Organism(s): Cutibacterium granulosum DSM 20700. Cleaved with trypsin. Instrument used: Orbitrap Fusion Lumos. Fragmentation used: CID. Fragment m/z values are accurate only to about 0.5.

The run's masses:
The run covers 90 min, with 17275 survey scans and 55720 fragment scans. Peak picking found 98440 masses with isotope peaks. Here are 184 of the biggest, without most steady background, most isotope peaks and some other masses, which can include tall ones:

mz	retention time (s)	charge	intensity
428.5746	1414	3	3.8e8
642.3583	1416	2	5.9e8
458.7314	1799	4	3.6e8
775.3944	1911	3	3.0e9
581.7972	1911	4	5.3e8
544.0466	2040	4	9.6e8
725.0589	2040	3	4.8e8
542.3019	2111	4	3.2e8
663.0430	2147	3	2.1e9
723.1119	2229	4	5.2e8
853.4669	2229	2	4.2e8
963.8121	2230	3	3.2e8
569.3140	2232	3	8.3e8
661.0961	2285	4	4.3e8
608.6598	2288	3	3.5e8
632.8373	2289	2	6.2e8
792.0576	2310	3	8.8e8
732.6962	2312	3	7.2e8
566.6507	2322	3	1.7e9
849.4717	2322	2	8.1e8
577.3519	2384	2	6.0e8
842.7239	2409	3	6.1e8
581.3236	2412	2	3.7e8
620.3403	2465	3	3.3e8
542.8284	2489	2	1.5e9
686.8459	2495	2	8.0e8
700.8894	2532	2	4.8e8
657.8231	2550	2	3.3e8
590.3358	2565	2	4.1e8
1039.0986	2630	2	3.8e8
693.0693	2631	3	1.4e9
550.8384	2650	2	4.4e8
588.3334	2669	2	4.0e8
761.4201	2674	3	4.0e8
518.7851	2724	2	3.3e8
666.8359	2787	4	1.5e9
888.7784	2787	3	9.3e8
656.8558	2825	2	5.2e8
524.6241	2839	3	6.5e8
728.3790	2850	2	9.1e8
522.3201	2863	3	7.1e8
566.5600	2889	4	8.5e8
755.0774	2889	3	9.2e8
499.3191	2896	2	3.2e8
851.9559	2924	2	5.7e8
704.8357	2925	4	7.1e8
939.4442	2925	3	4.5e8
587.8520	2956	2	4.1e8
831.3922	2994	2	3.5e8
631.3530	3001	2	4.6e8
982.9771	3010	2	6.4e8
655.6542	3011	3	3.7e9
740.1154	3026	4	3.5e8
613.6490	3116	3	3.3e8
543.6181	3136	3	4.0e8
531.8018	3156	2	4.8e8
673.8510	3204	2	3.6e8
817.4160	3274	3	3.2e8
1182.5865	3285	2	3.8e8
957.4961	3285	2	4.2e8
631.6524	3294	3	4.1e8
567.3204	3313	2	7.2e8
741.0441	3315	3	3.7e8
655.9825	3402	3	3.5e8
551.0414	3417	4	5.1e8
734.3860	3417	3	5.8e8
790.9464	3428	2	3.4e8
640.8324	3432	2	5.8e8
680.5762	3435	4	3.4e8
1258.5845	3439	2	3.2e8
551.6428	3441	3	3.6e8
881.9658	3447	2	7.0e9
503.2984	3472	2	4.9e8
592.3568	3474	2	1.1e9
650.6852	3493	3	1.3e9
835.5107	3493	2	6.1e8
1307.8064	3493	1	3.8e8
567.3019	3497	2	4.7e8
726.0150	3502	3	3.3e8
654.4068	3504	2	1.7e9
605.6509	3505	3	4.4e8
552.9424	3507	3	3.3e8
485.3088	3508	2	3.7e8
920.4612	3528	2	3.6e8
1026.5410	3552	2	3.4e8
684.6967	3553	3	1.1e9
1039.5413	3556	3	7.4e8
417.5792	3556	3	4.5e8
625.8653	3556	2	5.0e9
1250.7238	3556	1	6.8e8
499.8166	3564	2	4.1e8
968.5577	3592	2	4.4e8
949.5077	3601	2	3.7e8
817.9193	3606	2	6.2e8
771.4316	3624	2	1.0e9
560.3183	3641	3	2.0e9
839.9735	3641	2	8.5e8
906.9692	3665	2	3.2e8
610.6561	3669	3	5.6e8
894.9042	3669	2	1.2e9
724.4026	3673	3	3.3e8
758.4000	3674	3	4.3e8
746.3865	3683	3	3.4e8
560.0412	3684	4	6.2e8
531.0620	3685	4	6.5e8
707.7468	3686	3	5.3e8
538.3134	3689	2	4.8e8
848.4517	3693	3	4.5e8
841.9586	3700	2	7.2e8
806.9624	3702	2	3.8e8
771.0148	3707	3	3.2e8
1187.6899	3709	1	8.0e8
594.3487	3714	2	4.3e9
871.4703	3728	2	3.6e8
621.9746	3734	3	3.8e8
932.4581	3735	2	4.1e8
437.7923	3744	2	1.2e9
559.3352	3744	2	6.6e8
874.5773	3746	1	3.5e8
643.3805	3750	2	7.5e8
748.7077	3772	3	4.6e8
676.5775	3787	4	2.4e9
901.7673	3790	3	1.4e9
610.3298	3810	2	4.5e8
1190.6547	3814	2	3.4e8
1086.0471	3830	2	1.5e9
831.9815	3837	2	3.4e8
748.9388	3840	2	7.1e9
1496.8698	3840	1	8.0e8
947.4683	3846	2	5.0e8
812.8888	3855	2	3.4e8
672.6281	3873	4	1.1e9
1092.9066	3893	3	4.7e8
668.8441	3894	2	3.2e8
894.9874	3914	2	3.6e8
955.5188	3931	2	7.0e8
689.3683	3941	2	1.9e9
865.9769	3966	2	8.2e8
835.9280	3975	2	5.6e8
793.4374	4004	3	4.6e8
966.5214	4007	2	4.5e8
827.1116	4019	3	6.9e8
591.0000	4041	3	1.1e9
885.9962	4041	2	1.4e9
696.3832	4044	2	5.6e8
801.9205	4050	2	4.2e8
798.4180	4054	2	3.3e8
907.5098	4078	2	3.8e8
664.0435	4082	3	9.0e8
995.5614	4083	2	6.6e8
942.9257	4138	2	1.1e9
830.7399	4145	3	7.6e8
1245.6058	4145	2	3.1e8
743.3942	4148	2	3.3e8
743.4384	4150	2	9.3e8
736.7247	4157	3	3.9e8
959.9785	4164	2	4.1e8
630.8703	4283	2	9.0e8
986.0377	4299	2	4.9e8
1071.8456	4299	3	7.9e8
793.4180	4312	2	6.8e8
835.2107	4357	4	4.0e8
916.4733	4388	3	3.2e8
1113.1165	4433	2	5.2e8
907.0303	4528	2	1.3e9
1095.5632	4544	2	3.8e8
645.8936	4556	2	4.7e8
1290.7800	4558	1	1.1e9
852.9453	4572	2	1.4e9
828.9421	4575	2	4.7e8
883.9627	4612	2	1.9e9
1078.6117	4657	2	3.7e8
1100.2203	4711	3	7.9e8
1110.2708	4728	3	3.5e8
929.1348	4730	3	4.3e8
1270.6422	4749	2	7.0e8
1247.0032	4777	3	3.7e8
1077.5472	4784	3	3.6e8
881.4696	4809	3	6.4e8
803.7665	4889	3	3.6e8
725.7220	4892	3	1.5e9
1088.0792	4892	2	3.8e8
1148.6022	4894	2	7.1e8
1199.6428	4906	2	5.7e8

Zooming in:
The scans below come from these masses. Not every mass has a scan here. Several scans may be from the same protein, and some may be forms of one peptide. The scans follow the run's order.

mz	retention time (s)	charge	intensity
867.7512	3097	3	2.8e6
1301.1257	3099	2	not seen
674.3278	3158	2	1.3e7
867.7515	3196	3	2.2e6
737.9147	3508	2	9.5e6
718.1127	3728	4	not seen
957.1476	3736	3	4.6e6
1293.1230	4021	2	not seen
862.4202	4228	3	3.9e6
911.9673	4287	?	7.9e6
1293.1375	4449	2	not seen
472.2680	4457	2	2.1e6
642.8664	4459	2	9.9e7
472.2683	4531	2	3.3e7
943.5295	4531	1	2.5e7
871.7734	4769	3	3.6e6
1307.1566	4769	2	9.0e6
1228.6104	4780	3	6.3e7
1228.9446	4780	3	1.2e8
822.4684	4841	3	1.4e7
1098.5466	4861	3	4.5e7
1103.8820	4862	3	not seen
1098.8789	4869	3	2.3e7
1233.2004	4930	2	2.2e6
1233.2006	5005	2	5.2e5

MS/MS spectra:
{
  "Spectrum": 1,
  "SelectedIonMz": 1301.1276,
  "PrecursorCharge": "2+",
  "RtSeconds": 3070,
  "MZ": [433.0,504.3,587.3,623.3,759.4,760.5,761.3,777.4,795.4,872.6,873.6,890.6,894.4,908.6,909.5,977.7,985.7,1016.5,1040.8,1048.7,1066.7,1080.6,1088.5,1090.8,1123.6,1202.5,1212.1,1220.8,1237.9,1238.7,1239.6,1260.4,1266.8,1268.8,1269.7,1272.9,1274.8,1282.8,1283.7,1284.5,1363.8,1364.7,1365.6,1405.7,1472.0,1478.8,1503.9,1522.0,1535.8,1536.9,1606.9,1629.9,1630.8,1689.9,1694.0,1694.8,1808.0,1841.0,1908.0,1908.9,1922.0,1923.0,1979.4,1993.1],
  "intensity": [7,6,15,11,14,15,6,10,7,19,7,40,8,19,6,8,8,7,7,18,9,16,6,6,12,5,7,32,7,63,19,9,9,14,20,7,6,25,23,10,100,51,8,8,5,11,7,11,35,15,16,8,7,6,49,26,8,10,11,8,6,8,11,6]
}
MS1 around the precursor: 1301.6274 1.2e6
Proposed peptide: EHIAATATISAGDPSVGETIAEAM(ox)DK (99%)
Source protein: Chaperonin GroEL (groEL, A0A9X5LSW1)
Labelled peaks:
- b5-H2O, 504.3
- b6, 623.3
- y15-H2O^2, 759.4
- b8-H2O, 777.4
- b8, 795.4
- b9-H2O, 890.6
- y8, 894.4
- b9, 908.6
- b9 13C, 909.5
- b10-H2O, 977.7
- y21^2, 1040.8
- b11-H2O, 1048.7
- b11, 1066.7
- y10, 1080.6
- b12, 1123.6
- b13-H2O, 1220.8
- b13, 1238.7
- b13 13C, 1239.6
- y12, 1266.8
- y13, 1363.8
- y13 13C, 1364.7
- y14, 1478.8
- b16-H2O, 1503.9
- b16, 1522.0
- y15, 1535.8
- y15 13C, 1536.9
- y16, 1606.9
- b18-H2O, 1689.9
- y17, 1694.0
- y17 13C, 1694.8
- y19, 1908.0
- y19 13C, 1908.9
- b20, 1922.0
- b20 13C, 1923.0
- b21, 1993.1

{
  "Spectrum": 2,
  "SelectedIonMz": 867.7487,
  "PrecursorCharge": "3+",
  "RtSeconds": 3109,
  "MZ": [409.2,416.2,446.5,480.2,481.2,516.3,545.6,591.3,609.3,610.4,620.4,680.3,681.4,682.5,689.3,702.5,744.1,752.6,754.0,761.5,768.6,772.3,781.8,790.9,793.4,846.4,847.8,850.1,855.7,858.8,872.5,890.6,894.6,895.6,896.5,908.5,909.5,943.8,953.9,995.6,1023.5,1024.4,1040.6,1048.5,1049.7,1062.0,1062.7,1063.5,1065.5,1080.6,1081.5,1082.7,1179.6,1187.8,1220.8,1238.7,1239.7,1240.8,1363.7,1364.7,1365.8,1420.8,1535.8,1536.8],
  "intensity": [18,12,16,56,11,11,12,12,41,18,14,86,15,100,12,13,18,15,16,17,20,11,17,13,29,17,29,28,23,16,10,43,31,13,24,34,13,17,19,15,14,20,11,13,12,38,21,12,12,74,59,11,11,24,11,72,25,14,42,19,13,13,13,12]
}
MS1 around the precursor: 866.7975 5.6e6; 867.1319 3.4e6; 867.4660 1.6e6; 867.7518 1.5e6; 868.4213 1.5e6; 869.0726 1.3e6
Same neutral mass as scan 1, at another charge. Recurring here: that scan's b9, b13, y8, y10, y13, y15 and y21^2.
Proposed peptide: EHIAATATISAGDPSVGETIAEAM(ox)DK (99%)
Source protein: Chaperonin GroEL (groEL, A0A9X5LSW1)
Labelled peaks:
- y3, 409.2
- y4, 480.2
- y4 13C, 481.2
- y5-H2O, 591.3
- y5, 609.3
- y5 13C, 610.4
- y6, 680.3
- y6 13C, 681.4
- y13^2, 682.5
- b16-H2O^2, 752.6
- b16^2, 761.5
- y15^2, 768.6
- y7, 793.4
- y17^2, 847.8
- y8, 894.6
- y8 13C, 895.6
- b9, 908.5
- b9 13C, 909.5
- b10, 995.6
- y9, 1023.5
- y21^2, 1040.6
- b11-H2O, 1048.5
- b22^2, 1062.0
- y10, 1080.6
- y10 13C, 1081.5
- y11, 1179.6
- b13, 1238.7
- b13 13C, 1239.7
- y13, 1363.7
- y13 13C, 1364.7
- y15, 1535.8
- y15 13C, 1536.8

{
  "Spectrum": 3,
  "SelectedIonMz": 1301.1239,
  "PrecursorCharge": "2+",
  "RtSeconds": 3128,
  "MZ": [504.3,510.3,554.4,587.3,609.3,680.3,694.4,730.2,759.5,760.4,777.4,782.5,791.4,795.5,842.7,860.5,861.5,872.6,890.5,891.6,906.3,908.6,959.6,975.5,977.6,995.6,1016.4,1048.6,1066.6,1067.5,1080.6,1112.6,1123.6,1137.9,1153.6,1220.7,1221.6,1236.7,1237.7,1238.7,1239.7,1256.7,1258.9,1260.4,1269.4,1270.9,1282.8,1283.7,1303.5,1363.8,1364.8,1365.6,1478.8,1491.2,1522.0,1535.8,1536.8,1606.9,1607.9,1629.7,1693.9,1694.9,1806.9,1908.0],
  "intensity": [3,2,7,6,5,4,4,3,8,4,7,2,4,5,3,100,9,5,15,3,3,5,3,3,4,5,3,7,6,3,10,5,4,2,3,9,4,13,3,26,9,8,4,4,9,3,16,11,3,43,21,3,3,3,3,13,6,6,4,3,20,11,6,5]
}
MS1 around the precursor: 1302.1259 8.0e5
The same precursor as scan 1. Recurring here: that scan's b16, y10, y13, y14, y15, y16, y17 and y19.
Proposed peptide: EHIAATATISAGDPSVGETIAEAM(ox)DK (90%)
Source protein: Chaperonin GroEL (groEL, A0A9X5LSW1)
Labelled peaks:
- b5-H2O, 504.3
- y5, 609.3
- y6, 680.3
- b7, 694.4
- y15-H2O^2, 759.5
- b8-H2O, 777.4
- b8, 795.5
- b9-H2O, 890.5
- b9, 908.6
- b10-H2O, 977.6
- b10, 995.6
- b11-H2O, 1048.6
- b11, 1066.6
- b11 13C, 1067.5
- y10, 1080.6
- b12, 1123.6
- b13-H2O, 1220.7
- b13-H2O 13C, 1221.6
- y25^2, 1236.7
- b13, 1238.7
- b13 13C, 1239.7
- y13, 1363.8
- y13 13C, 1364.8
- y14, 1478.8
- b16, 1522.0
- y15, 1535.8
- y15 13C, 1536.8
- y16, 1606.9
- y16 13C, 1607.9
- y17, 1693.9
- y17 13C, 1694.9
- y18, 1806.9
- y19, 1908.0

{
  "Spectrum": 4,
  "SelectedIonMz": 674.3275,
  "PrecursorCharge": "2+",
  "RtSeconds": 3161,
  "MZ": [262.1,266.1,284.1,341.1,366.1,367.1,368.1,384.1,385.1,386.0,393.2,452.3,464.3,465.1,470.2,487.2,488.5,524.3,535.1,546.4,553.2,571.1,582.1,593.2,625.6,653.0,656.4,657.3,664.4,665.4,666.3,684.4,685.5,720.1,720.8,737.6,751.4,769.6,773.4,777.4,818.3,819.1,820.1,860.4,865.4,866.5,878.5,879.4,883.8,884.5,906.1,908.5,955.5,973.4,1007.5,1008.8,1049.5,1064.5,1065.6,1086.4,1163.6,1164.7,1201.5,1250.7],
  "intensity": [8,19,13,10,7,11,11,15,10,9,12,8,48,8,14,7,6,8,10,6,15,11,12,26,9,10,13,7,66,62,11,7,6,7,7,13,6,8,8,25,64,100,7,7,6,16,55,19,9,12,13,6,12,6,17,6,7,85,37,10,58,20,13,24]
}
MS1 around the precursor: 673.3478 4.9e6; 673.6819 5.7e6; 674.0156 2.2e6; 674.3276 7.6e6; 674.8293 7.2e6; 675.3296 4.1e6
Proposed peptide: PSVGETIAEAMDK (99%)
Source protein: Chaperonin GroEL (groEL, A0A9X5LSW1)
Labelled peaks:
- y2, 262.1
- b3-H2O, 266.1
- b3, 284.1
- b4, 341.1
- y3, 393.2
- b5-H2O, 452.3
- y4, 464.3
- y4 13C, 465.1
- b5, 470.2
- b6-H2O, 553.2
- y5, 593.2
- a7, 656.4
- y6, 664.4
- b7, 684.4
- y7, 777.4
- y8-H2O, 860.4
- b9-H2O, 866.5
- y8, 878.5
- y8 13C, 879.4
- b9, 884.5
- b10, 955.5
- y9, 1007.5
- y10, 1064.5
- y10 13C, 1065.6
- b11, 1086.4
- y11, 1163.6
- y11 13C, 1164.7
- b12, 1201.5
- y12, 1250.7

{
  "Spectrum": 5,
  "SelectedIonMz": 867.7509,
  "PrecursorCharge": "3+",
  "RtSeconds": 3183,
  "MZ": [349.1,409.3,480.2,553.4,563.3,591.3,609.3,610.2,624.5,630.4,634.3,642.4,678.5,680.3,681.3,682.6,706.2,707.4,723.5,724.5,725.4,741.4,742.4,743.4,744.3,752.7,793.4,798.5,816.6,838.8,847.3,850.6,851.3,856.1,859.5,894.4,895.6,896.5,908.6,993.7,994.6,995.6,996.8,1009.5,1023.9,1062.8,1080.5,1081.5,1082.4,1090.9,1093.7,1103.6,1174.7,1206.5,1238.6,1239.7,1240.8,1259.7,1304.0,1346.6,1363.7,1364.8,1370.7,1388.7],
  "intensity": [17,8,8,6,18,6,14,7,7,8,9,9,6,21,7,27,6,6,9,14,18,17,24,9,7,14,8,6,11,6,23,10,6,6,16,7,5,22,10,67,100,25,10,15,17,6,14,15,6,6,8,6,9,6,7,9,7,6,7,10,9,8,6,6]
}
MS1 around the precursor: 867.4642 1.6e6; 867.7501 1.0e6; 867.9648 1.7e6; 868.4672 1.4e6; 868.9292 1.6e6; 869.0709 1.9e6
Same neutral mass as scan 3, in a different charge state. Shared peaks include scan 3's b9, b13, y5, y6, y10 and y13.
Proposed peptide: EHIAATATISAGDPSVGETIAEAM(ox)DK (90%)
Source protein: Chaperonin GroEL (groEL, A0A9X5LSW1)
Labelled peaks:
- y3, 409.3
- y4, 480.2
- y5-H2O, 591.3
- y5, 609.3
- y5 13C, 610.2
- y6, 680.3
- y6 13C, 681.3
- y13^2, 682.6
- b16-H2O^2, 752.7
- y7, 793.4
- y17^2, 847.3
- y8, 894.4
- b9, 908.6
- y10, 1080.5
- b13, 1238.6
- y13, 1363.7
- y13 13C, 1364.8

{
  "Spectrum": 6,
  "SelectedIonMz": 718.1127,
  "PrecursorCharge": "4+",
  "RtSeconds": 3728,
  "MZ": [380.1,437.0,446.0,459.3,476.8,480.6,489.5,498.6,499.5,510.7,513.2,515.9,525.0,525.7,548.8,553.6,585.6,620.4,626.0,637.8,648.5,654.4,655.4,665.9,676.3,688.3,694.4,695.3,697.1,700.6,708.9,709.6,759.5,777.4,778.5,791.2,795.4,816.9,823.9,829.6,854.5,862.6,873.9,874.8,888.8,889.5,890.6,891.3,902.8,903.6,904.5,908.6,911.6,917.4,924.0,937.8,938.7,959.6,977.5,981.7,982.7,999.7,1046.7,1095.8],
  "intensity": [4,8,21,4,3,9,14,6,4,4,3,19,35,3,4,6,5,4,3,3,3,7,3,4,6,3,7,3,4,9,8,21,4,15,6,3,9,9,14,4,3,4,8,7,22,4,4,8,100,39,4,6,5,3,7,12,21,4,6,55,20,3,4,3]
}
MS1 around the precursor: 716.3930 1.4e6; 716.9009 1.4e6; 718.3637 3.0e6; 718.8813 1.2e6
Proposed peptide: EHIAATATISAGDPSVGETIAEAMDKVGK (90%)
Source protein: Chaperonin GroEL (groEL, A0A9X5LSW1)
Labelled peaks:
- b3, 380.1
- b11-H2O^2, 525.0
- b7, 694.4
- b7 13C, 695.3
- b8-H2O, 777.4
- b8-H2O 13C, 778.5
- b8, 795.4
- b18^2, 854.5
- y17^2, 873.9
- y18^2, 902.8
- y19^2, 937.8
- b10-H2O, 977.5
- y20^2, 981.7

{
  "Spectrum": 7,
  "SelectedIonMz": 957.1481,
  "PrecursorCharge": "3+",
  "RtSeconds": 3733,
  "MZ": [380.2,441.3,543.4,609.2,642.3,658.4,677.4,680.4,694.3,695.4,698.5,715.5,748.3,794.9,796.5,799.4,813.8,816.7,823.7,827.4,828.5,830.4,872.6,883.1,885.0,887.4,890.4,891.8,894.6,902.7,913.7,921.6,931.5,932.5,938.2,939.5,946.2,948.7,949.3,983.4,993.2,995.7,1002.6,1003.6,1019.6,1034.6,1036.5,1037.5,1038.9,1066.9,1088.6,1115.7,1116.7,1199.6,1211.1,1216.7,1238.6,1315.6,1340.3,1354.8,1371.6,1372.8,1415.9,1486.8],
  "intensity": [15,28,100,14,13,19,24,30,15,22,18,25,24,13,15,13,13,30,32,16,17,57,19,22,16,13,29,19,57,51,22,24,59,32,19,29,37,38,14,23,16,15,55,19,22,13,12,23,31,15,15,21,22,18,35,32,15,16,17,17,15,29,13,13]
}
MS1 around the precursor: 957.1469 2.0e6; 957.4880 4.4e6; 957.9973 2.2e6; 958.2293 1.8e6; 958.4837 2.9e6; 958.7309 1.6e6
The same neutral mass as scan 6, in a different charge state and at about the same time. The peaks in common include scan 6's b3, b7, y18^2 and y19^2.
Proposed peptide: EHIAATATISAGDPSVGETIAEAMDKVGK (90%)
Source protein: Chaperonin GroEL (groEL, A0A9X5LSW1)
Labelled peaks:
- b3, 380.2
- y6, 677.4
- b7, 694.3
- y7, 748.3
- y16^2, 816.7
- y18^2, 902.7
- y9-NH3, 931.5
- y9-NH3 13C, 932.5
- y19^2, 938.2
- y9, 948.7
- b10, 995.7
- b25-H2O^2, 1211.1
- b13, 1238.6

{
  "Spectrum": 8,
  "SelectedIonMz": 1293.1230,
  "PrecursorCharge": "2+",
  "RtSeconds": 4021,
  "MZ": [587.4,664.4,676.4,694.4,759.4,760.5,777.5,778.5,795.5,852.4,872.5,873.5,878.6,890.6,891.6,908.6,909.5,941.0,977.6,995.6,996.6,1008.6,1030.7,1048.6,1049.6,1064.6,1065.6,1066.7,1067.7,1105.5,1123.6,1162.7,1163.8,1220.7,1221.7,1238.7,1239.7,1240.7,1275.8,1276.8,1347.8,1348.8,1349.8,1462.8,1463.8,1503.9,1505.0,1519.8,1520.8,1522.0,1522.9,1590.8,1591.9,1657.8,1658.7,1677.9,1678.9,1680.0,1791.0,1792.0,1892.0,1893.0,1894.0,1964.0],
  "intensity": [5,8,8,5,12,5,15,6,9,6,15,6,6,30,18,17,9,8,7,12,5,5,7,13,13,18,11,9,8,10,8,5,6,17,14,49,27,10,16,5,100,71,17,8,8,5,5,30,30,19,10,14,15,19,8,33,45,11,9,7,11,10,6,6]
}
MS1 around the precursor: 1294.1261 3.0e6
Compared with scan 2, this peptide measures about 15.99 Da lighter. Recurring here: scan 2's b9, b10 and b13. Moved by the same mass: that scan's y6 to 664.4, y8 to 878.6, y10 to 1064.6, y11 to 1163.8, y13 to 1347.8.
Proposed peptide: EHIAATATISAGDPSVGETIAEAMDK (99%)
Source protein: Chaperonin GroEL (groEL, A0A9X5LSW1)
Labelled peaks:
- y6, 664.4
- b7-H2O, 676.4
- b7, 694.4
- y7-H2O, 759.4
- y7 or b8-H2O, 777.5
- b8, 795.5
- y8, 878.6
- b9-H2O, 890.6
- b9-H2O 13C, 891.6
- b9, 908.6
- b9 13C, 909.5
- b10-H2O, 977.6
- b10, 995.6
- b10 13C, 996.6
- b11-H2O, 1048.6
- y10, 1064.6
- y10 13C, 1065.6
- b11, 1066.7
- b12, 1123.6
- b24^2, 1162.7
- y11, 1163.8
- b13-H2O, 1220.7
- b13-H2O 13C, 1221.7
- b13, 1238.7
- b13 13C, 1239.7
- y13, 1347.8
- y13 13C, 1348.8
- y14, 1462.8
- y14 13C, 1463.8
- b16-H2O, 1503.9
- b16-H2O 13C, 1505.0
- y15, 1519.8
- y15 13C, 1520.8
- y16, 1590.8
- y16 13C, 1591.9
- y17, 1677.9
- y18, 1791.0
- y18 13C, 1792.0
- y19, 1892.0
- y19 13C, 1893.0

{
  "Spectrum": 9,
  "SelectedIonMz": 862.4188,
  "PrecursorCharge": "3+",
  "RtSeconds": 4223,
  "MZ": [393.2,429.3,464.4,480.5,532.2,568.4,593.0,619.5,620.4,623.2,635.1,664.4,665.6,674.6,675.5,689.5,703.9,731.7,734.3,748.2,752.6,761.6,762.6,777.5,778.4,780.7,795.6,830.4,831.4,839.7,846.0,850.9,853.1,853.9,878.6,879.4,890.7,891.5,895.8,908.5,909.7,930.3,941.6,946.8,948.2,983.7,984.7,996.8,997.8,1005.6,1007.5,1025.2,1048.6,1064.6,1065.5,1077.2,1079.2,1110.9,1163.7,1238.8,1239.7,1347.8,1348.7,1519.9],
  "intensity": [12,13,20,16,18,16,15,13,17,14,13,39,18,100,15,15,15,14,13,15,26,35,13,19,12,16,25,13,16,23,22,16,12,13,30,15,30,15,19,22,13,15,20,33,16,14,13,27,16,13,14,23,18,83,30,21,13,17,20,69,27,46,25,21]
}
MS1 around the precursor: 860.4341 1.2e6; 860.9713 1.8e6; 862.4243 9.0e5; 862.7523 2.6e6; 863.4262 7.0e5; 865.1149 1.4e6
Same neutral mass as scan 8, in a different charge state, but 3 min later. The peaks in common include scan 8's b9, b13, y6, y8, y10, y11, y13 and y15.
Proposed peptide: EHIAATATISAGDPSVGETIAEAMDK (99%)
Source protein: Chaperonin GroEL (groEL, A0A9X5LSW1)
Labelled peaks:
- y3, 393.2
- y4, 464.4
- y6, 664.4
- y6 13C, 665.6
- y13^2, 674.6
- b16^2, 761.6
- y7, 777.5
- b8, 795.6
- y17^2, 839.7
- y8, 878.6
- b9-H2O, 890.7
- b9-H2O 13C, 891.5
- b9, 908.5
- b9 13C, 909.7
- y19^2, 946.8
- y9, 1007.5
- b11-H2O, 1048.6
- y10, 1064.6
- y10 13C, 1065.5
- y11, 1163.7
- b13, 1238.8
- b13 13C, 1239.7
- y13, 1347.8
- y13 13C, 1348.7
- y15, 1519.9

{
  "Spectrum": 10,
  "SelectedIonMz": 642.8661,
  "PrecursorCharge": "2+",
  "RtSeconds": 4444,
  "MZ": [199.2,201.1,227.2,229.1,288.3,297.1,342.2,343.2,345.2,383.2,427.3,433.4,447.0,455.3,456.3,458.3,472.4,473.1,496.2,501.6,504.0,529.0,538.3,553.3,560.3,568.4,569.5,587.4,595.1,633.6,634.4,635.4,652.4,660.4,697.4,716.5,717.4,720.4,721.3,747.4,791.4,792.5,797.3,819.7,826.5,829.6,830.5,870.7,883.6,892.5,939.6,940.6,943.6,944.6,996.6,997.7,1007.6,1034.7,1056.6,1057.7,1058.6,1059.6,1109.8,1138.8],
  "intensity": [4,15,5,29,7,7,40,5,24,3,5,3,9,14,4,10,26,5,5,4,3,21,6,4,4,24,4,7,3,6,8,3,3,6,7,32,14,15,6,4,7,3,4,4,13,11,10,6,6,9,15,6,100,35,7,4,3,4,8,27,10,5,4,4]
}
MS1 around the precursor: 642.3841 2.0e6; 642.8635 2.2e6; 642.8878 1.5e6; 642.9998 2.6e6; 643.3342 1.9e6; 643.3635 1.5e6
Proposed peptide: DILPVLEQVMK (80%)
Source protein: Chaperonin GroEL (groEL, A0A9X5LSW1), if the peptide is right
Labelled peaks:
- a2, 201.1
- b2, 229.1
- b3, 342.2
- y8^2, 472.4
- y9^2, 529.0
- b5, 538.3
- y6, 747.4
- y7-NH3, 829.6
- y8, 943.6
- y8 13C, 944.6
- b9, 1007.6
- y9, 1056.6
- b10, 1138.8

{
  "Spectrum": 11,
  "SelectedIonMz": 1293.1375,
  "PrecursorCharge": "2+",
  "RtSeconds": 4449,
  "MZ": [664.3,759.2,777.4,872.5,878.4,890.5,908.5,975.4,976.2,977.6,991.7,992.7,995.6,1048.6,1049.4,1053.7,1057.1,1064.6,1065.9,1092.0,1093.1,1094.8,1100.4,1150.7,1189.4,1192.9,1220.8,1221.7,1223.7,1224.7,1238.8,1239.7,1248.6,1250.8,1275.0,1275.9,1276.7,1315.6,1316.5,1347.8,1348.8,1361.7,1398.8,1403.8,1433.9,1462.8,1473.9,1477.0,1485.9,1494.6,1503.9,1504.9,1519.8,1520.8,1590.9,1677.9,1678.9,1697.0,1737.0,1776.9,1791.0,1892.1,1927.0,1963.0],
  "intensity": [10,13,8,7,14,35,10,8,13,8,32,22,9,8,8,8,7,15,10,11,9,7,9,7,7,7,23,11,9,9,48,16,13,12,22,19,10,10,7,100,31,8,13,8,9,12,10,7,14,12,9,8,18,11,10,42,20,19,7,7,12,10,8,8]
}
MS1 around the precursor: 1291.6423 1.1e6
The same neutral mass as scan 9, in a different charge state, but 4 min later. Shared peaks include scan 9's b9, b13, y6, y10, y13 and y15.
Proposed peptide: EHIAATATISAGDPSVGETIAEAMDK (90%)
Source protein: Chaperonin GroEL (groEL, A0A9X5LSW1)
Labelled peaks:
- y6, 664.3
- y7 or b8-H2O, 777.4
- b9-H2O, 890.5
- b9, 908.5
- b10-H2O, 977.6
- b10, 995.6
- b11-H2O, 1048.6
- y10, 1064.6
- y23-H2O^2, 1094.8
- b13-H2O, 1220.8
- b13-H2O 13C, 1221.7
- b13, 1238.8
- b13 13C, 1239.7
- y12, 1250.8
- y13, 1347.8
- y13 13C, 1348.8
- y14, 1462.8
- b16-H2O, 1503.9
- b16-H2O 13C, 1504.9
- y15, 1519.8
- y15 13C, 1520.8
- y16, 1590.9
- y17, 1677.9
- y17 13C, 1678.9
- y18, 1791.0
- y19, 1892.1
- y20, 1963.0

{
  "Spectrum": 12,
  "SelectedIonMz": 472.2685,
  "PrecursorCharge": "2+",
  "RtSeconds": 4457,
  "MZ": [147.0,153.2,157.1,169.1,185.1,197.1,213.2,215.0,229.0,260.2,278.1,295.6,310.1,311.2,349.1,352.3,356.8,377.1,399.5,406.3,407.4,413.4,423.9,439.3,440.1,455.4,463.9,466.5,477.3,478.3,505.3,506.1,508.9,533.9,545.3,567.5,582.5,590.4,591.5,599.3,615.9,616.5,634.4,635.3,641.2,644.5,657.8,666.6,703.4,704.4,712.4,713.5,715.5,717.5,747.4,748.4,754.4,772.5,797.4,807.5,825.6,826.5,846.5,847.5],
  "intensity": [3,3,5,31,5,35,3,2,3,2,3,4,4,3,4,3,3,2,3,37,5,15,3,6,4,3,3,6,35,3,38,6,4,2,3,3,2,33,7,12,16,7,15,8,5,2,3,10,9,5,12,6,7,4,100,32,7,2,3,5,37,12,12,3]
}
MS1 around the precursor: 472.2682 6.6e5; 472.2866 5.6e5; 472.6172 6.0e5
Proposed peptide: PVLEQVMK (99%)
Source protein: Chaperonin GroEL (groEL, A0A9X5LSW1)
Labelled peaks:
- a2, 169.1
- b2, 197.1
- y2-H2O, 260.2
- y2, 278.1
- b4, 439.3
- y4, 505.3
- y4 13C, 506.1
- b5, 567.5
- y5, 634.4
- y5 13C, 635.3
- b6, 666.6
- y6, 747.4
- y6 13C, 748.4
- b7, 797.4
- y7, 846.5
- y7 13C, 847.5

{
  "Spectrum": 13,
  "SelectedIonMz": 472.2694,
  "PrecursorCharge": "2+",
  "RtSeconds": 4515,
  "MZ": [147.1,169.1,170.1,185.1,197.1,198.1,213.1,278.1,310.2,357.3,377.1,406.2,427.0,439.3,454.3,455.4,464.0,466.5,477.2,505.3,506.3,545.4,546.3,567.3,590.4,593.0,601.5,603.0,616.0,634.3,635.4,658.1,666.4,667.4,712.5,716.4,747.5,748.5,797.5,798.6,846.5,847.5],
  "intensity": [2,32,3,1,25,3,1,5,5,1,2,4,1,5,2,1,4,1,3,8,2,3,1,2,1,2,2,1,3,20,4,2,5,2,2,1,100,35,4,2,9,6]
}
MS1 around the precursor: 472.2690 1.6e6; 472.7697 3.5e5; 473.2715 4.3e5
The same precursor as scan 12. Recurring here: scan 12's b5, b6, b7, y2, y4, y5, y6 and y7.
Proposed peptide: PVLEQVMK (99%)
Source protein: Chaperonin GroEL (groEL, A0A9X5LSW1)
Labelled peaks:
- y1, 147.1
- a2, 169.1
- b2, 197.1
- y2, 278.1
- b3, 310.2
- y3, 377.1
- b4, 439.3
- y4, 505.3
- y4 13C, 506.3
- b5, 567.3
- y5, 634.3
- y5 13C, 635.4
- b6, 666.4
- b6 13C, 667.4
- y6, 747.5
- y6 13C, 748.5
- b7, 797.5
- b7 13C, 798.6
- y7, 846.5
- y7 13C, 847.5

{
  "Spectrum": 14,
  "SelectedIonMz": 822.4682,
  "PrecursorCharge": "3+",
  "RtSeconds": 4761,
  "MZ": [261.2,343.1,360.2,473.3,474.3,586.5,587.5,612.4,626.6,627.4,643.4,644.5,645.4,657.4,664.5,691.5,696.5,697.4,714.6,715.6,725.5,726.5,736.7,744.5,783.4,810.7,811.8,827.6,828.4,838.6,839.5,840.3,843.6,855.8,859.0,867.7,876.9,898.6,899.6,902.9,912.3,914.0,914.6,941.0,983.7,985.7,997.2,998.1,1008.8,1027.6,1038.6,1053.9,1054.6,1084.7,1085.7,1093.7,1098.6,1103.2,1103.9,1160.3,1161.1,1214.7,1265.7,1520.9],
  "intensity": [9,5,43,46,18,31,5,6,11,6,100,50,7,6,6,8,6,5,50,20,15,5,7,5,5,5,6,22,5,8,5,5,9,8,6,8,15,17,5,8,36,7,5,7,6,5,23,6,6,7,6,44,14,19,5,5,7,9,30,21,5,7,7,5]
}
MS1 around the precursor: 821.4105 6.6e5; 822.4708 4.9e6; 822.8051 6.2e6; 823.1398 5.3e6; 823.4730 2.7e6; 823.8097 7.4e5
Proposed peptide: SSKPLLVIAEDVEGEALAGLIVNK (99%)
Source protein: Chaperonin GroEL (groEL, A0A9X5LSW1)
Labelled peaks:
- y2, 261.2
- y3, 360.2
- y4, 473.3
- y4 13C, 474.3
- y5, 586.5
- y5 13C, 587.5
- y6, 643.4
- y6 13C, 644.5
- b13^2, 691.5
- y7-H2O, 696.5
- y7, 714.6
- y7 13C, 715.6
- b7, 725.5
- b7 13C, 726.5
- y8, 827.6
- y8 13C, 828.4
- b8, 838.6
- b8 13C, 839.5
- b17^2, 876.9
- y9, 898.6
- y9 13C, 899.6
- b18^2, 912.3
- b20^2, 997.2
- y10, 1027.6
- b10, 1038.6
- b21^2, 1053.9
- y11, 1084.7
- y11 13C, 1085.7
- b22^2, 1103.2
- b23^2, 1160.3

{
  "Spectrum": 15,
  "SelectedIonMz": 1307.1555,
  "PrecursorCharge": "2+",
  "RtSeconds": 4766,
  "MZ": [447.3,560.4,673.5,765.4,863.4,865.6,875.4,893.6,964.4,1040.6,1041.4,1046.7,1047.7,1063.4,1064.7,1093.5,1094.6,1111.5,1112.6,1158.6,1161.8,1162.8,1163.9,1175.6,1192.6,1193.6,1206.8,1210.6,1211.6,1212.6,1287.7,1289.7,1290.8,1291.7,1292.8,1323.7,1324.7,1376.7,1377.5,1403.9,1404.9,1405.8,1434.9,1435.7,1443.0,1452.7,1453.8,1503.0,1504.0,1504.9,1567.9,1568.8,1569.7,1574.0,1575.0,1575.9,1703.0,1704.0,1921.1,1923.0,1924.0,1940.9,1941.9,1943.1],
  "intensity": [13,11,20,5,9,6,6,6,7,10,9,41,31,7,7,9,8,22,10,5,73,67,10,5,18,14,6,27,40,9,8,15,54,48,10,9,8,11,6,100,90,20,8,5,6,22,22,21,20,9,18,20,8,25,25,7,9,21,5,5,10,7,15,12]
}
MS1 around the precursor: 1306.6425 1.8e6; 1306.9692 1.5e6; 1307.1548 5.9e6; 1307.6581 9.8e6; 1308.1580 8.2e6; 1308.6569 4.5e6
Proposed peptide: FVTDTESMEAVLEDPYILIVNSK (99%)
Source protein: Chaperonin GroEL (groEL, A0A9X5LSW1)
Labelled peaks:
- y4, 447.3
- y5, 560.4
- y6, 673.5
- b8-H2O, 893.6
- b9, 1040.6
- y9, 1046.7
- y9 13C, 1047.7
- b10-H2O, 1093.5
- b10, 1111.5
- b10 13C, 1112.6
- y10, 1161.8
- y10 13C, 1162.8
- b11-H2O, 1192.6
- b11-H2O 13C, 1193.6
- b11, 1210.6
- y11, 1290.8
- y11 13C, 1291.7
- b12, 1323.7
- b12 13C, 1324.7
- y12, 1403.9
- y12 13C, 1404.9
- b13-H2O, 1434.9
- b13-H2O 13C, 1435.7
- b13, 1452.7
- b13 13C, 1453.8
- y13, 1503.0
- y13 13C, 1504.0
- b14, 1567.9
- b14 13C, 1568.8
- y14, 1574.0
- y14 13C, 1575.0
- y15, 1703.0
- y17, 1921.1
- b17-H2O, 1923.0
- b17, 1940.9

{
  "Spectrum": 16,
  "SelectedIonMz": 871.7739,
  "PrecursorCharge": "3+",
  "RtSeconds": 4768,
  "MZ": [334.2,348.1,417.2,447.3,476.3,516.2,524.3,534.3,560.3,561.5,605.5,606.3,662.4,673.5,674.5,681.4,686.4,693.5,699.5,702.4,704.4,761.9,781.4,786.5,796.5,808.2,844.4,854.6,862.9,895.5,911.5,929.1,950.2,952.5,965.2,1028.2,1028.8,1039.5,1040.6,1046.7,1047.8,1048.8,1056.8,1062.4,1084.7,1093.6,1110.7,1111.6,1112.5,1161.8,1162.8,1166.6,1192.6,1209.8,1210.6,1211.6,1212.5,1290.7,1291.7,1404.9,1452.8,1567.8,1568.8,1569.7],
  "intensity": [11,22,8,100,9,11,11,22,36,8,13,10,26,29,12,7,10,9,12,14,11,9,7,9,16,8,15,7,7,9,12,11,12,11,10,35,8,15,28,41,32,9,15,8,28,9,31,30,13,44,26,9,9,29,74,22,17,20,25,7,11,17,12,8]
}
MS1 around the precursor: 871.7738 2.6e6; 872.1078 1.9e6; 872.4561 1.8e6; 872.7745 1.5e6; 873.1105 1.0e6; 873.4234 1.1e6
Same neutral mass as scan 15, at another charge and at about the same time. Recurring here: that scan's b13, b14, y4, y5, y6, y9, y10 and y11.
Proposed peptide: FVTDTESMEAVLEDPYILIVNSK (99%)
Source protein: Chaperonin GroEL (groEL, A0A9X5LSW1)
Labelled peaks:
- y3 or b3, 348.1
- y4, 447.3
- y5, 560.3
- y5 13C, 561.5
- b12^2, 662.4
- y6, 673.5
- y6 13C, 674.5
- b6 or y12-H2O^2, 693.5
- y12^2, 702.4
- y7, 786.5
- b8, 911.5
- y9-H2O, 1028.8
- b9, 1040.6
- y9, 1046.7
- y9 13C, 1047.8
- b10-H2O, 1093.6
- y10, 1161.8
- y10 13C, 1162.8
- b11-H2O, 1192.6
- b11, 1210.6
- b11 13C, 1211.6
- y11, 1290.7
- b13, 1452.8
- b14, 1567.8
- b14 13C, 1568.8

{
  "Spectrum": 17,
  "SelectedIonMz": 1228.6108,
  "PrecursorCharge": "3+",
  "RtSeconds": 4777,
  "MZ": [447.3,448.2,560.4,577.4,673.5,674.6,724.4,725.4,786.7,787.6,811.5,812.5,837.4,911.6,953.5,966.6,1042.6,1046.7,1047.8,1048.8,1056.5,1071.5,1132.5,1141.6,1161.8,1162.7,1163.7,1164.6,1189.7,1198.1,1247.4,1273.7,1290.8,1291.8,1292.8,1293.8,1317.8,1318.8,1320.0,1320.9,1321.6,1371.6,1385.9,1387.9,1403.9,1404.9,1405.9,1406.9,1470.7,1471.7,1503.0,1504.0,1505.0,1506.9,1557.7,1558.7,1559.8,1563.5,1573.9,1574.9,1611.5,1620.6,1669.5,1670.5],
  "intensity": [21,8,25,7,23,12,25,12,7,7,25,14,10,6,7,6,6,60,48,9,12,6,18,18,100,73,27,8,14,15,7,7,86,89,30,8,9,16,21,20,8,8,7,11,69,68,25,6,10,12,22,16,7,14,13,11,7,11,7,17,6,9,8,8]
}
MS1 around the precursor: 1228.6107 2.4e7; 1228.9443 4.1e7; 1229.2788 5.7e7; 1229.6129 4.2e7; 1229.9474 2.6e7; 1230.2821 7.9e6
Against scan 16, the neutral mass is about 1070.51 Da heavier. Recurring here: scan 16's y4, y5, y6, y7, y9, y10 and y11.
Proposed peptide: FDKGYISPYFVTDTESMEAVLEDPYILIVNSK (90%)
Source protein: Chaperonin GroEL (groEL, A0A9X5LSW1)
Labelled peaks:
- y4, 447.3
- y4 13C, 448.2
- y5, 560.4
- y6, 673.5
- y6 13C, 674.6
- b6, 724.4
- b6 13C, 725.4
- y7, 786.7
- b7, 811.5
- b7 13C, 812.5
- y9, 1046.7
- y9 13C, 1047.8
- b9, 1071.5
- y10, 1161.8
- y10 13C, 1162.7
- y11-NH3, 1273.7
- y11, 1290.8
- b11, 1317.8
- b23^2, 1320.0
- y12-H2O, 1385.9
- y12, 1403.9
- y12 13C, 1404.9
- y13, 1503.0
- y13 13C, 1504.0
- y14, 1573.9

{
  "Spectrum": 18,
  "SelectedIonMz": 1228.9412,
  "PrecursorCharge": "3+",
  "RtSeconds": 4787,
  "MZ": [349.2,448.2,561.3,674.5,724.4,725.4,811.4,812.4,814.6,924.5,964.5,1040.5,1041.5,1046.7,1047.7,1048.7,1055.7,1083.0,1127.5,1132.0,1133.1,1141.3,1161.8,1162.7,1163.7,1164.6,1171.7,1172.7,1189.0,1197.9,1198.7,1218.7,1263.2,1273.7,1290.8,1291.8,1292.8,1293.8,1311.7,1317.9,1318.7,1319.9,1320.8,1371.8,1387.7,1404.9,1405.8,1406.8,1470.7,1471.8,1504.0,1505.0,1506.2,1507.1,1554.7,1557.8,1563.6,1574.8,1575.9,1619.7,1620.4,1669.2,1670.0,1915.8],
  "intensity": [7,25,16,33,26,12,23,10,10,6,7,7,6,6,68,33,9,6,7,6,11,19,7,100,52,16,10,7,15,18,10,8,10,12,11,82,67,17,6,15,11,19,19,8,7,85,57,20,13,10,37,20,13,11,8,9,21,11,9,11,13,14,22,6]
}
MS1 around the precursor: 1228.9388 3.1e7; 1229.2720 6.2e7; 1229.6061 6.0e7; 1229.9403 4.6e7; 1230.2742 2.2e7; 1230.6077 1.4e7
Compared with scan 17, the neutral mass is about 0.99 Da heavier. Shared peaks include scan 17's b6, b7, b11 and b23^2.
Proposed peptide: FDKGYISPYFVTDTESMEAVLEDPYILIVN(deam)SK (85%)
Source protein: Chaperonin GroEL (groEL, A0A9X5LSW1)
Labelled peaks:
- y3, 349.2
- b4 or y4, 448.2
- y5, 561.3
- y6, 674.5
- b6, 724.4
- b6 13C, 725.4
- b7, 811.4
- b7 13C, 812.4
- y9, 1047.7
- y9 13C, 1048.7
- b20-H2O^2, 1132.0
- b20^2, 1141.3
- y10, 1162.7
- y10 13C, 1163.7
- b21^2, 1197.9
- b10, 1218.7
- y11-H2O, 1273.7
- y11, 1291.8
- y11 13C, 1292.8
- b11, 1317.9
- b11 13C, 1318.7
- b23^2, 1319.9
- y12-NH3, 1387.7
- y12, 1404.9
- y12 13C, 1405.8
- y13, 1504.0
- y13 13C, 1505.0
- y14, 1574.8
- y14 13C, 1575.9
- y28^2 or b28^2, 1619.7
- b29^2, 1669.2

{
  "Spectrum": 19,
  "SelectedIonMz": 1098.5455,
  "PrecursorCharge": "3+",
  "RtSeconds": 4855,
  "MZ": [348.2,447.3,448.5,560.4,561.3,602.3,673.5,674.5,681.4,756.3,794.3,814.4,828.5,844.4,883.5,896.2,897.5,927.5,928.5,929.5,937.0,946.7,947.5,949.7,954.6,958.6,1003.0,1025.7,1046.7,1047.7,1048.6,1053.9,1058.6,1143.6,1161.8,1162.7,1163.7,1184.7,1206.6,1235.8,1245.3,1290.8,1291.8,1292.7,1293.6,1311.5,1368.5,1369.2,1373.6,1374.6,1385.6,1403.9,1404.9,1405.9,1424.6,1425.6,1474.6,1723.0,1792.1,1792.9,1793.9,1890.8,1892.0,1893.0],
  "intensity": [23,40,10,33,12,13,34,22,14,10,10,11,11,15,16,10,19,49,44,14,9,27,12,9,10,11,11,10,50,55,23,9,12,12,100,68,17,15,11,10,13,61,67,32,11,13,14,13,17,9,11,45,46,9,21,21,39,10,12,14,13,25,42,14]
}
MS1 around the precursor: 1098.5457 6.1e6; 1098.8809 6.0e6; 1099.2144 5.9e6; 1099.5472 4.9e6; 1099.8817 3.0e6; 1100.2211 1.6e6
Against scan 17, this peptide measures about 390.20 Da lighter. The peaks in common include scan 17's y4, y5, y6, y9, y10, y11 and y12. Shifted by that mass: that scan's b9 to 681.4 (b6 here), b11 to 927.5 (b8 here).
Proposed peptide: GYISPYFVTDTESMEAVLEDPYILIVNSK (99%)
Source protein: Chaperonin GroEL (groEL, A0A9X5LSW1)
Labelled peaks:
- y3, 348.2
- y4, 447.3
- y5, 560.4
- y5 13C, 561.3
- y6, 673.5
- b6, 681.4
- b7, 828.5
- b8, 927.5
- b17-H2O^2, 937.0
- y8, 949.7
- y18^2, 1025.7
- y9, 1046.7
- b10, 1143.6
- y10, 1161.8
- y10 13C, 1162.7
- y11, 1290.8
- b23^2, 1311.5
- b12, 1373.6
- b12 13C, 1374.6
- y12, 1403.9
- y12 13C, 1404.9
- b25^2, 1424.6
- b17, 1890.8

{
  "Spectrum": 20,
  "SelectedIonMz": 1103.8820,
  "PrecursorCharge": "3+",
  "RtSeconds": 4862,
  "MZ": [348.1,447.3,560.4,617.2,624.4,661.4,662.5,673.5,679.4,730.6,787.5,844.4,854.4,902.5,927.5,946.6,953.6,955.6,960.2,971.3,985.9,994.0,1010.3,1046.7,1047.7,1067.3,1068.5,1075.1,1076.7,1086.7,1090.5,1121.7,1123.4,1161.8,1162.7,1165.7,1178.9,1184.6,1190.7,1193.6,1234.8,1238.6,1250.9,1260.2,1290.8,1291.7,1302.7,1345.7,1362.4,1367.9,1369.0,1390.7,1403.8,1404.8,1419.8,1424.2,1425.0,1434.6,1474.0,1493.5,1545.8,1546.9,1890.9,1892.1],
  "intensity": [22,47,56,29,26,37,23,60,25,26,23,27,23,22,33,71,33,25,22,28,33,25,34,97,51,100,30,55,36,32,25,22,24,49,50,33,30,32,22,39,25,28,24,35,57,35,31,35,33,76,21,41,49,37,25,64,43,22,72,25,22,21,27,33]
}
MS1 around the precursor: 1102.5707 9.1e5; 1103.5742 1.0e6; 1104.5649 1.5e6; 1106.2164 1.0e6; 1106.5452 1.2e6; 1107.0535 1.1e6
Compared with scan 19, the neutral mass is about 16.01 Da heavier. The peaks in common include scan 19's y3, y4, y5, y6, y9, y10, y11 and y12.
Proposed peptide: GYISPYFVTDTESM(ox)EAVLEDPYILIVNSK (90%)
Source protein: Chaperonin GroEL (groEL, A0A9X5LSW1)
Labelled peaks:
- y3, 348.1
- y4, 447.3
- y5, 560.4
- y6, 673.5
- y14^2, 787.5
- b8, 927.5
- y17-H2O^2, 960.2
- b18^2, 1010.3
- y9, 1046.7
- y9 13C, 1047.7
- b19^2, 1075.1
- y10, 1161.8
- y11, 1290.8
- y11 13C, 1291.7
- y12, 1403.8
- y12 13C, 1404.8

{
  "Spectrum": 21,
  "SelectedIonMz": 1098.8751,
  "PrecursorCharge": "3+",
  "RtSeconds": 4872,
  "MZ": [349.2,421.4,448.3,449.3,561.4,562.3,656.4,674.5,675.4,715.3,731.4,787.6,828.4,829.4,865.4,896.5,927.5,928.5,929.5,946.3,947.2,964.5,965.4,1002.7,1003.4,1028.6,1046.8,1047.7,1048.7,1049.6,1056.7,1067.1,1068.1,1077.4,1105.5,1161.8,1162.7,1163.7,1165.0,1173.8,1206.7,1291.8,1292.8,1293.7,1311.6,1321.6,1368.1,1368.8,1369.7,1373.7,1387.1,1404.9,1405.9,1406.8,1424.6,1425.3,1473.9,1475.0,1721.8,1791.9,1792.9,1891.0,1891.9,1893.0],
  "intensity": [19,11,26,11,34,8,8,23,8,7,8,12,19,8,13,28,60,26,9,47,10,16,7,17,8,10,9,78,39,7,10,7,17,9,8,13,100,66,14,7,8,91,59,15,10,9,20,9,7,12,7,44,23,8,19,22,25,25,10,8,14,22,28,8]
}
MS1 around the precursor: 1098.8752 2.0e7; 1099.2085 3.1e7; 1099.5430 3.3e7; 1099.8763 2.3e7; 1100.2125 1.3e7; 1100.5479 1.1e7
Relative to scan 19, the neutral mass is about 0.99 Da heavier. Recurring here: that scan's b7, b8, b12, b17, b23^2 and b25^2.
Proposed peptide: GYISPYFVTDTESMEAVLEDPYILIVN(deam)SK (95%)
Source protein: Chaperonin GroEL (groEL, A0A9X5LSW1)
Labelled peaks:
- y3, 349.2
- b4, 421.4
- y4, 448.3
- y4 13C, 449.3
- y5, 561.4
- y5 13C, 562.3
- y6-H2O, 656.4
- y6, 674.5
- y6 13C, 675.4
- y7, 787.6
- b7, 828.4
- b7 13C, 829.4
- b16^2, 896.5
- b8, 927.5
- b8 13C, 928.5
- b17^2, 946.3
- b18^2, 1002.7
- b9, 1028.6
- y9, 1047.7
- y9 13C, 1048.7
- b19^2, 1067.1
- y10, 1162.7
- y10 13C, 1163.7
- y11, 1291.8
- y11 13C, 1292.8
- b23^2, 1311.6
- b24^2, 1368.1
- b12, 1373.7
- y12, 1404.9
- y12 13C, 1405.9
- b25^2, 1424.6
- b26^2, 1473.9
- b16, 1791.9
- b17, 1891.0
- b17 13C, 1891.9

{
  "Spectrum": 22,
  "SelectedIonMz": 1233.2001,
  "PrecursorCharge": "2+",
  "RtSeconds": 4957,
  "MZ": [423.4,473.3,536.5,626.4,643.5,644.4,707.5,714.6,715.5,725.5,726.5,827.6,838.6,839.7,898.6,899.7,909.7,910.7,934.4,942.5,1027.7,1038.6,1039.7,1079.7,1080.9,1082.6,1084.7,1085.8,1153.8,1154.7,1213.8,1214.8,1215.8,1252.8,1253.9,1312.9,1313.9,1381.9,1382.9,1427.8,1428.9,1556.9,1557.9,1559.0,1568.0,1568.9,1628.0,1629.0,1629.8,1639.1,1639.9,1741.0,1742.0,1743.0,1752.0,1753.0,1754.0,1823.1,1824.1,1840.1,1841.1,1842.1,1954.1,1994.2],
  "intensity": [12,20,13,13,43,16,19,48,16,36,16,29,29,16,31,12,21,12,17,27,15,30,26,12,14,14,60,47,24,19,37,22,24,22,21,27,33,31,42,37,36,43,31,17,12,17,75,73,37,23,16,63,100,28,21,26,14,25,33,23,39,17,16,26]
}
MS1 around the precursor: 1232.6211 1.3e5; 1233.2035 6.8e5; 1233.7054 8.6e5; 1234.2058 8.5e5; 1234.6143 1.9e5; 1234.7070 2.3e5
Same neutral mass as scan 14, in a different charge state, but 3 min later. The peaks in common include scan 14's b8, b10, y4, y6, y8, y9, y10 and y11.
Proposed peptide: SSKPLLVIAEDVEGEALAGLIVNK (99%)
Source protein: Chaperonin GroEL (groEL, A0A9X5LSW1)
Labelled peaks:
- y4, 473.3
- b6, 626.4
- y6, 643.5
- y6 13C, 644.4
- b7-H2O, 707.5
- y7 or y14^2, 714.6
- b7, 725.5
- b7 13C, 726.5
- y8, 827.6
- b8, 838.6
- b8 13C, 839.7
- y9, 898.6
- y9 13C, 899.7
- b9, 909.7
- b9 13C, 910.7
- y10, 1027.7
- b10, 1038.6
- y11, 1084.7
- y11 13C, 1085.8
- b11, 1153.8
- b11 13C, 1154.7
- y12, 1213.8
- y12 13C, 1214.8
- b12, 1252.8
- b12 13C, 1253.9
- y13, 1312.9
- b13, 1381.9
- y14, 1427.8
- y14 13C, 1428.9
- y15, 1556.9
- y15 13C, 1557.9
- b15, 1568.0
- y16, 1628.0
- y16 13C, 1629.0
- y17, 1741.0
- b17, 1752.0
- b17 13C, 1753.0
- b18, 1823.1
- b18 13C, 1824.1
- y18, 1840.1

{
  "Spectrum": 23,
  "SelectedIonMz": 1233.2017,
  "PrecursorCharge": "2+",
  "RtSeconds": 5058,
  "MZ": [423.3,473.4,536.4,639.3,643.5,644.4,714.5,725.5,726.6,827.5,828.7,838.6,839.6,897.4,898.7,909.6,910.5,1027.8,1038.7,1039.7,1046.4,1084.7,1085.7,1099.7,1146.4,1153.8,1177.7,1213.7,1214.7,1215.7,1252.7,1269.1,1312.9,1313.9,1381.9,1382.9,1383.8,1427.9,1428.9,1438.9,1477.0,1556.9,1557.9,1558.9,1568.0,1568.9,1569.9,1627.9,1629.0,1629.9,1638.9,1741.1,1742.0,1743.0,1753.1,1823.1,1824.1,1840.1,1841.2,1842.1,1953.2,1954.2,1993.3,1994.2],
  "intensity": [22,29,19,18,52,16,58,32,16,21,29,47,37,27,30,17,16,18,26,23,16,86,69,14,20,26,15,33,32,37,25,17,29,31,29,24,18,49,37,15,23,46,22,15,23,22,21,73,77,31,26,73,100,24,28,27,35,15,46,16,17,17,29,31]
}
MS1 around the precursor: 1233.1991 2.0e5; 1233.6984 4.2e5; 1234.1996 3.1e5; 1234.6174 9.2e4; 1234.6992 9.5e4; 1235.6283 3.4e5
Same precursor as scan 22, but 2 min later. Shared peaks include that scan's y11, y12, y13, y14, y15, y16, y17 and y18.
Proposed peptide: SSKPLLVIAEDVEGEALAGLIVNK (99%)
Source protein: Chaperonin GroEL (groEL, A0A9X5LSW1)
Labelled peaks:
- y4, 473.4
- y6, 643.5
- y6 13C, 644.4
- y7, 714.5
- b7, 725.5
- b7 13C, 726.6
- y8, 827.5
- b8, 838.6
- y9, 898.7
- b9, 909.6
- y10, 1027.8
- b10, 1038.7
- y11, 1084.7
- y11 13C, 1085.7
- y22^2, 1146.4
- b11, 1153.8
- y12, 1213.7
- b12, 1252.7
- y13, 1312.9
- b13, 1381.9
- b13 13C, 1382.9
- y14, 1427.9
- y14 13C, 1428.9
- b14, 1438.9
- y15, 1556.9
- y15 13C, 1557.9
- b15, 1568.0
- b15 13C, 1568.9
- y16, 1627.9
- y16 13C, 1629.0
- b16, 1638.9
- y17, 1741.1
- b18, 1823.1
- b18 13C, 1824.1
- y18, 1840.1
- y19, 1953.2
- y19 13C, 1954.2
- b20, 1993.3
- b20 13C, 1994.2

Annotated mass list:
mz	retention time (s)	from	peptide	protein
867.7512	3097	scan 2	EHIAATATISAGDPSVGETIAEAM(ox)DK	groEL
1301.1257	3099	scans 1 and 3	EHIAATATISAGDPSVGETIAEAM(ox)DK	groEL
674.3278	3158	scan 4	PSVGETIAEAMDK	groEL
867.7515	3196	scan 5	EHIAATATISAGDPSVGETIAEAM(ox)DK	groEL
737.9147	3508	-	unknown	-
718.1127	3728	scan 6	EHIAATATISAGDPSVGETIAEAMDKVGK	groEL
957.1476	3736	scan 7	EHIAATATISAGDPSVGETIAEAMDKVGK	groEL
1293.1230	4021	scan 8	EHIAATATISAGDPSVGETIAEAMDK	groEL
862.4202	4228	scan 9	EHIAATATISAGDPSVGETIAEAMDK	groEL
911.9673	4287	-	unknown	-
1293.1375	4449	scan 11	EHIAATATISAGDPSVGETIAEAMDK	groEL
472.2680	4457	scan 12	PVLEQVMK	groEL
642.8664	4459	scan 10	DILPVLEQVMK (uncertain)	groEL, if the peptide is right
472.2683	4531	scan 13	PVLEQVMK	groEL
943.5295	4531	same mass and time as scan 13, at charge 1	PVLEQVMK	groEL
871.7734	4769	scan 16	FVTDTESMEAVLEDPYILIVNSK	groEL
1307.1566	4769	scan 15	FVTDTESMEAVLEDPYILIVNSK	groEL
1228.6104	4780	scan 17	FDKGYISPYFVTDTESMEAVLEDPYILIVNSK	groEL
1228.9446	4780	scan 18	FDKGYISPYFVTDTESMEAVLEDPYILIVN(deam)SK	groEL
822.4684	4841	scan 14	SSKPLLVIAEDVEGEALAGLIVNK	groEL
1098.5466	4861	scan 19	GYISPYFVTDTESMEAVLEDPYILIVNSK	groEL
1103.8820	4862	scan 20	GYISPYFVTDTESM(ox)EAVLEDPYILIVNSK	groEL
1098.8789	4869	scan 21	GYISPYFVTDTESMEAVLEDPYILIVN(deam)SK	groEL
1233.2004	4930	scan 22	SSKPLLVIAEDVEGEALAGLIVNK	groEL
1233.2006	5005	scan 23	SSKPLLVIAEDVEGEALAGLIVNK	groEL

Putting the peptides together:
- Scans 1, 2, 3, 4, 5, 6, 7, 8, 9, 11, 12, 13, 14, 15, 16, 17, 18, 19, 20, 21, 22 and 23: 8 peptides of Chaperonin GroEL (groEL, A0A9X5LSW1). These scans cover residues 141-169, 193-224 and 233-264 of its 544 residues. Scan 10 may belong here too.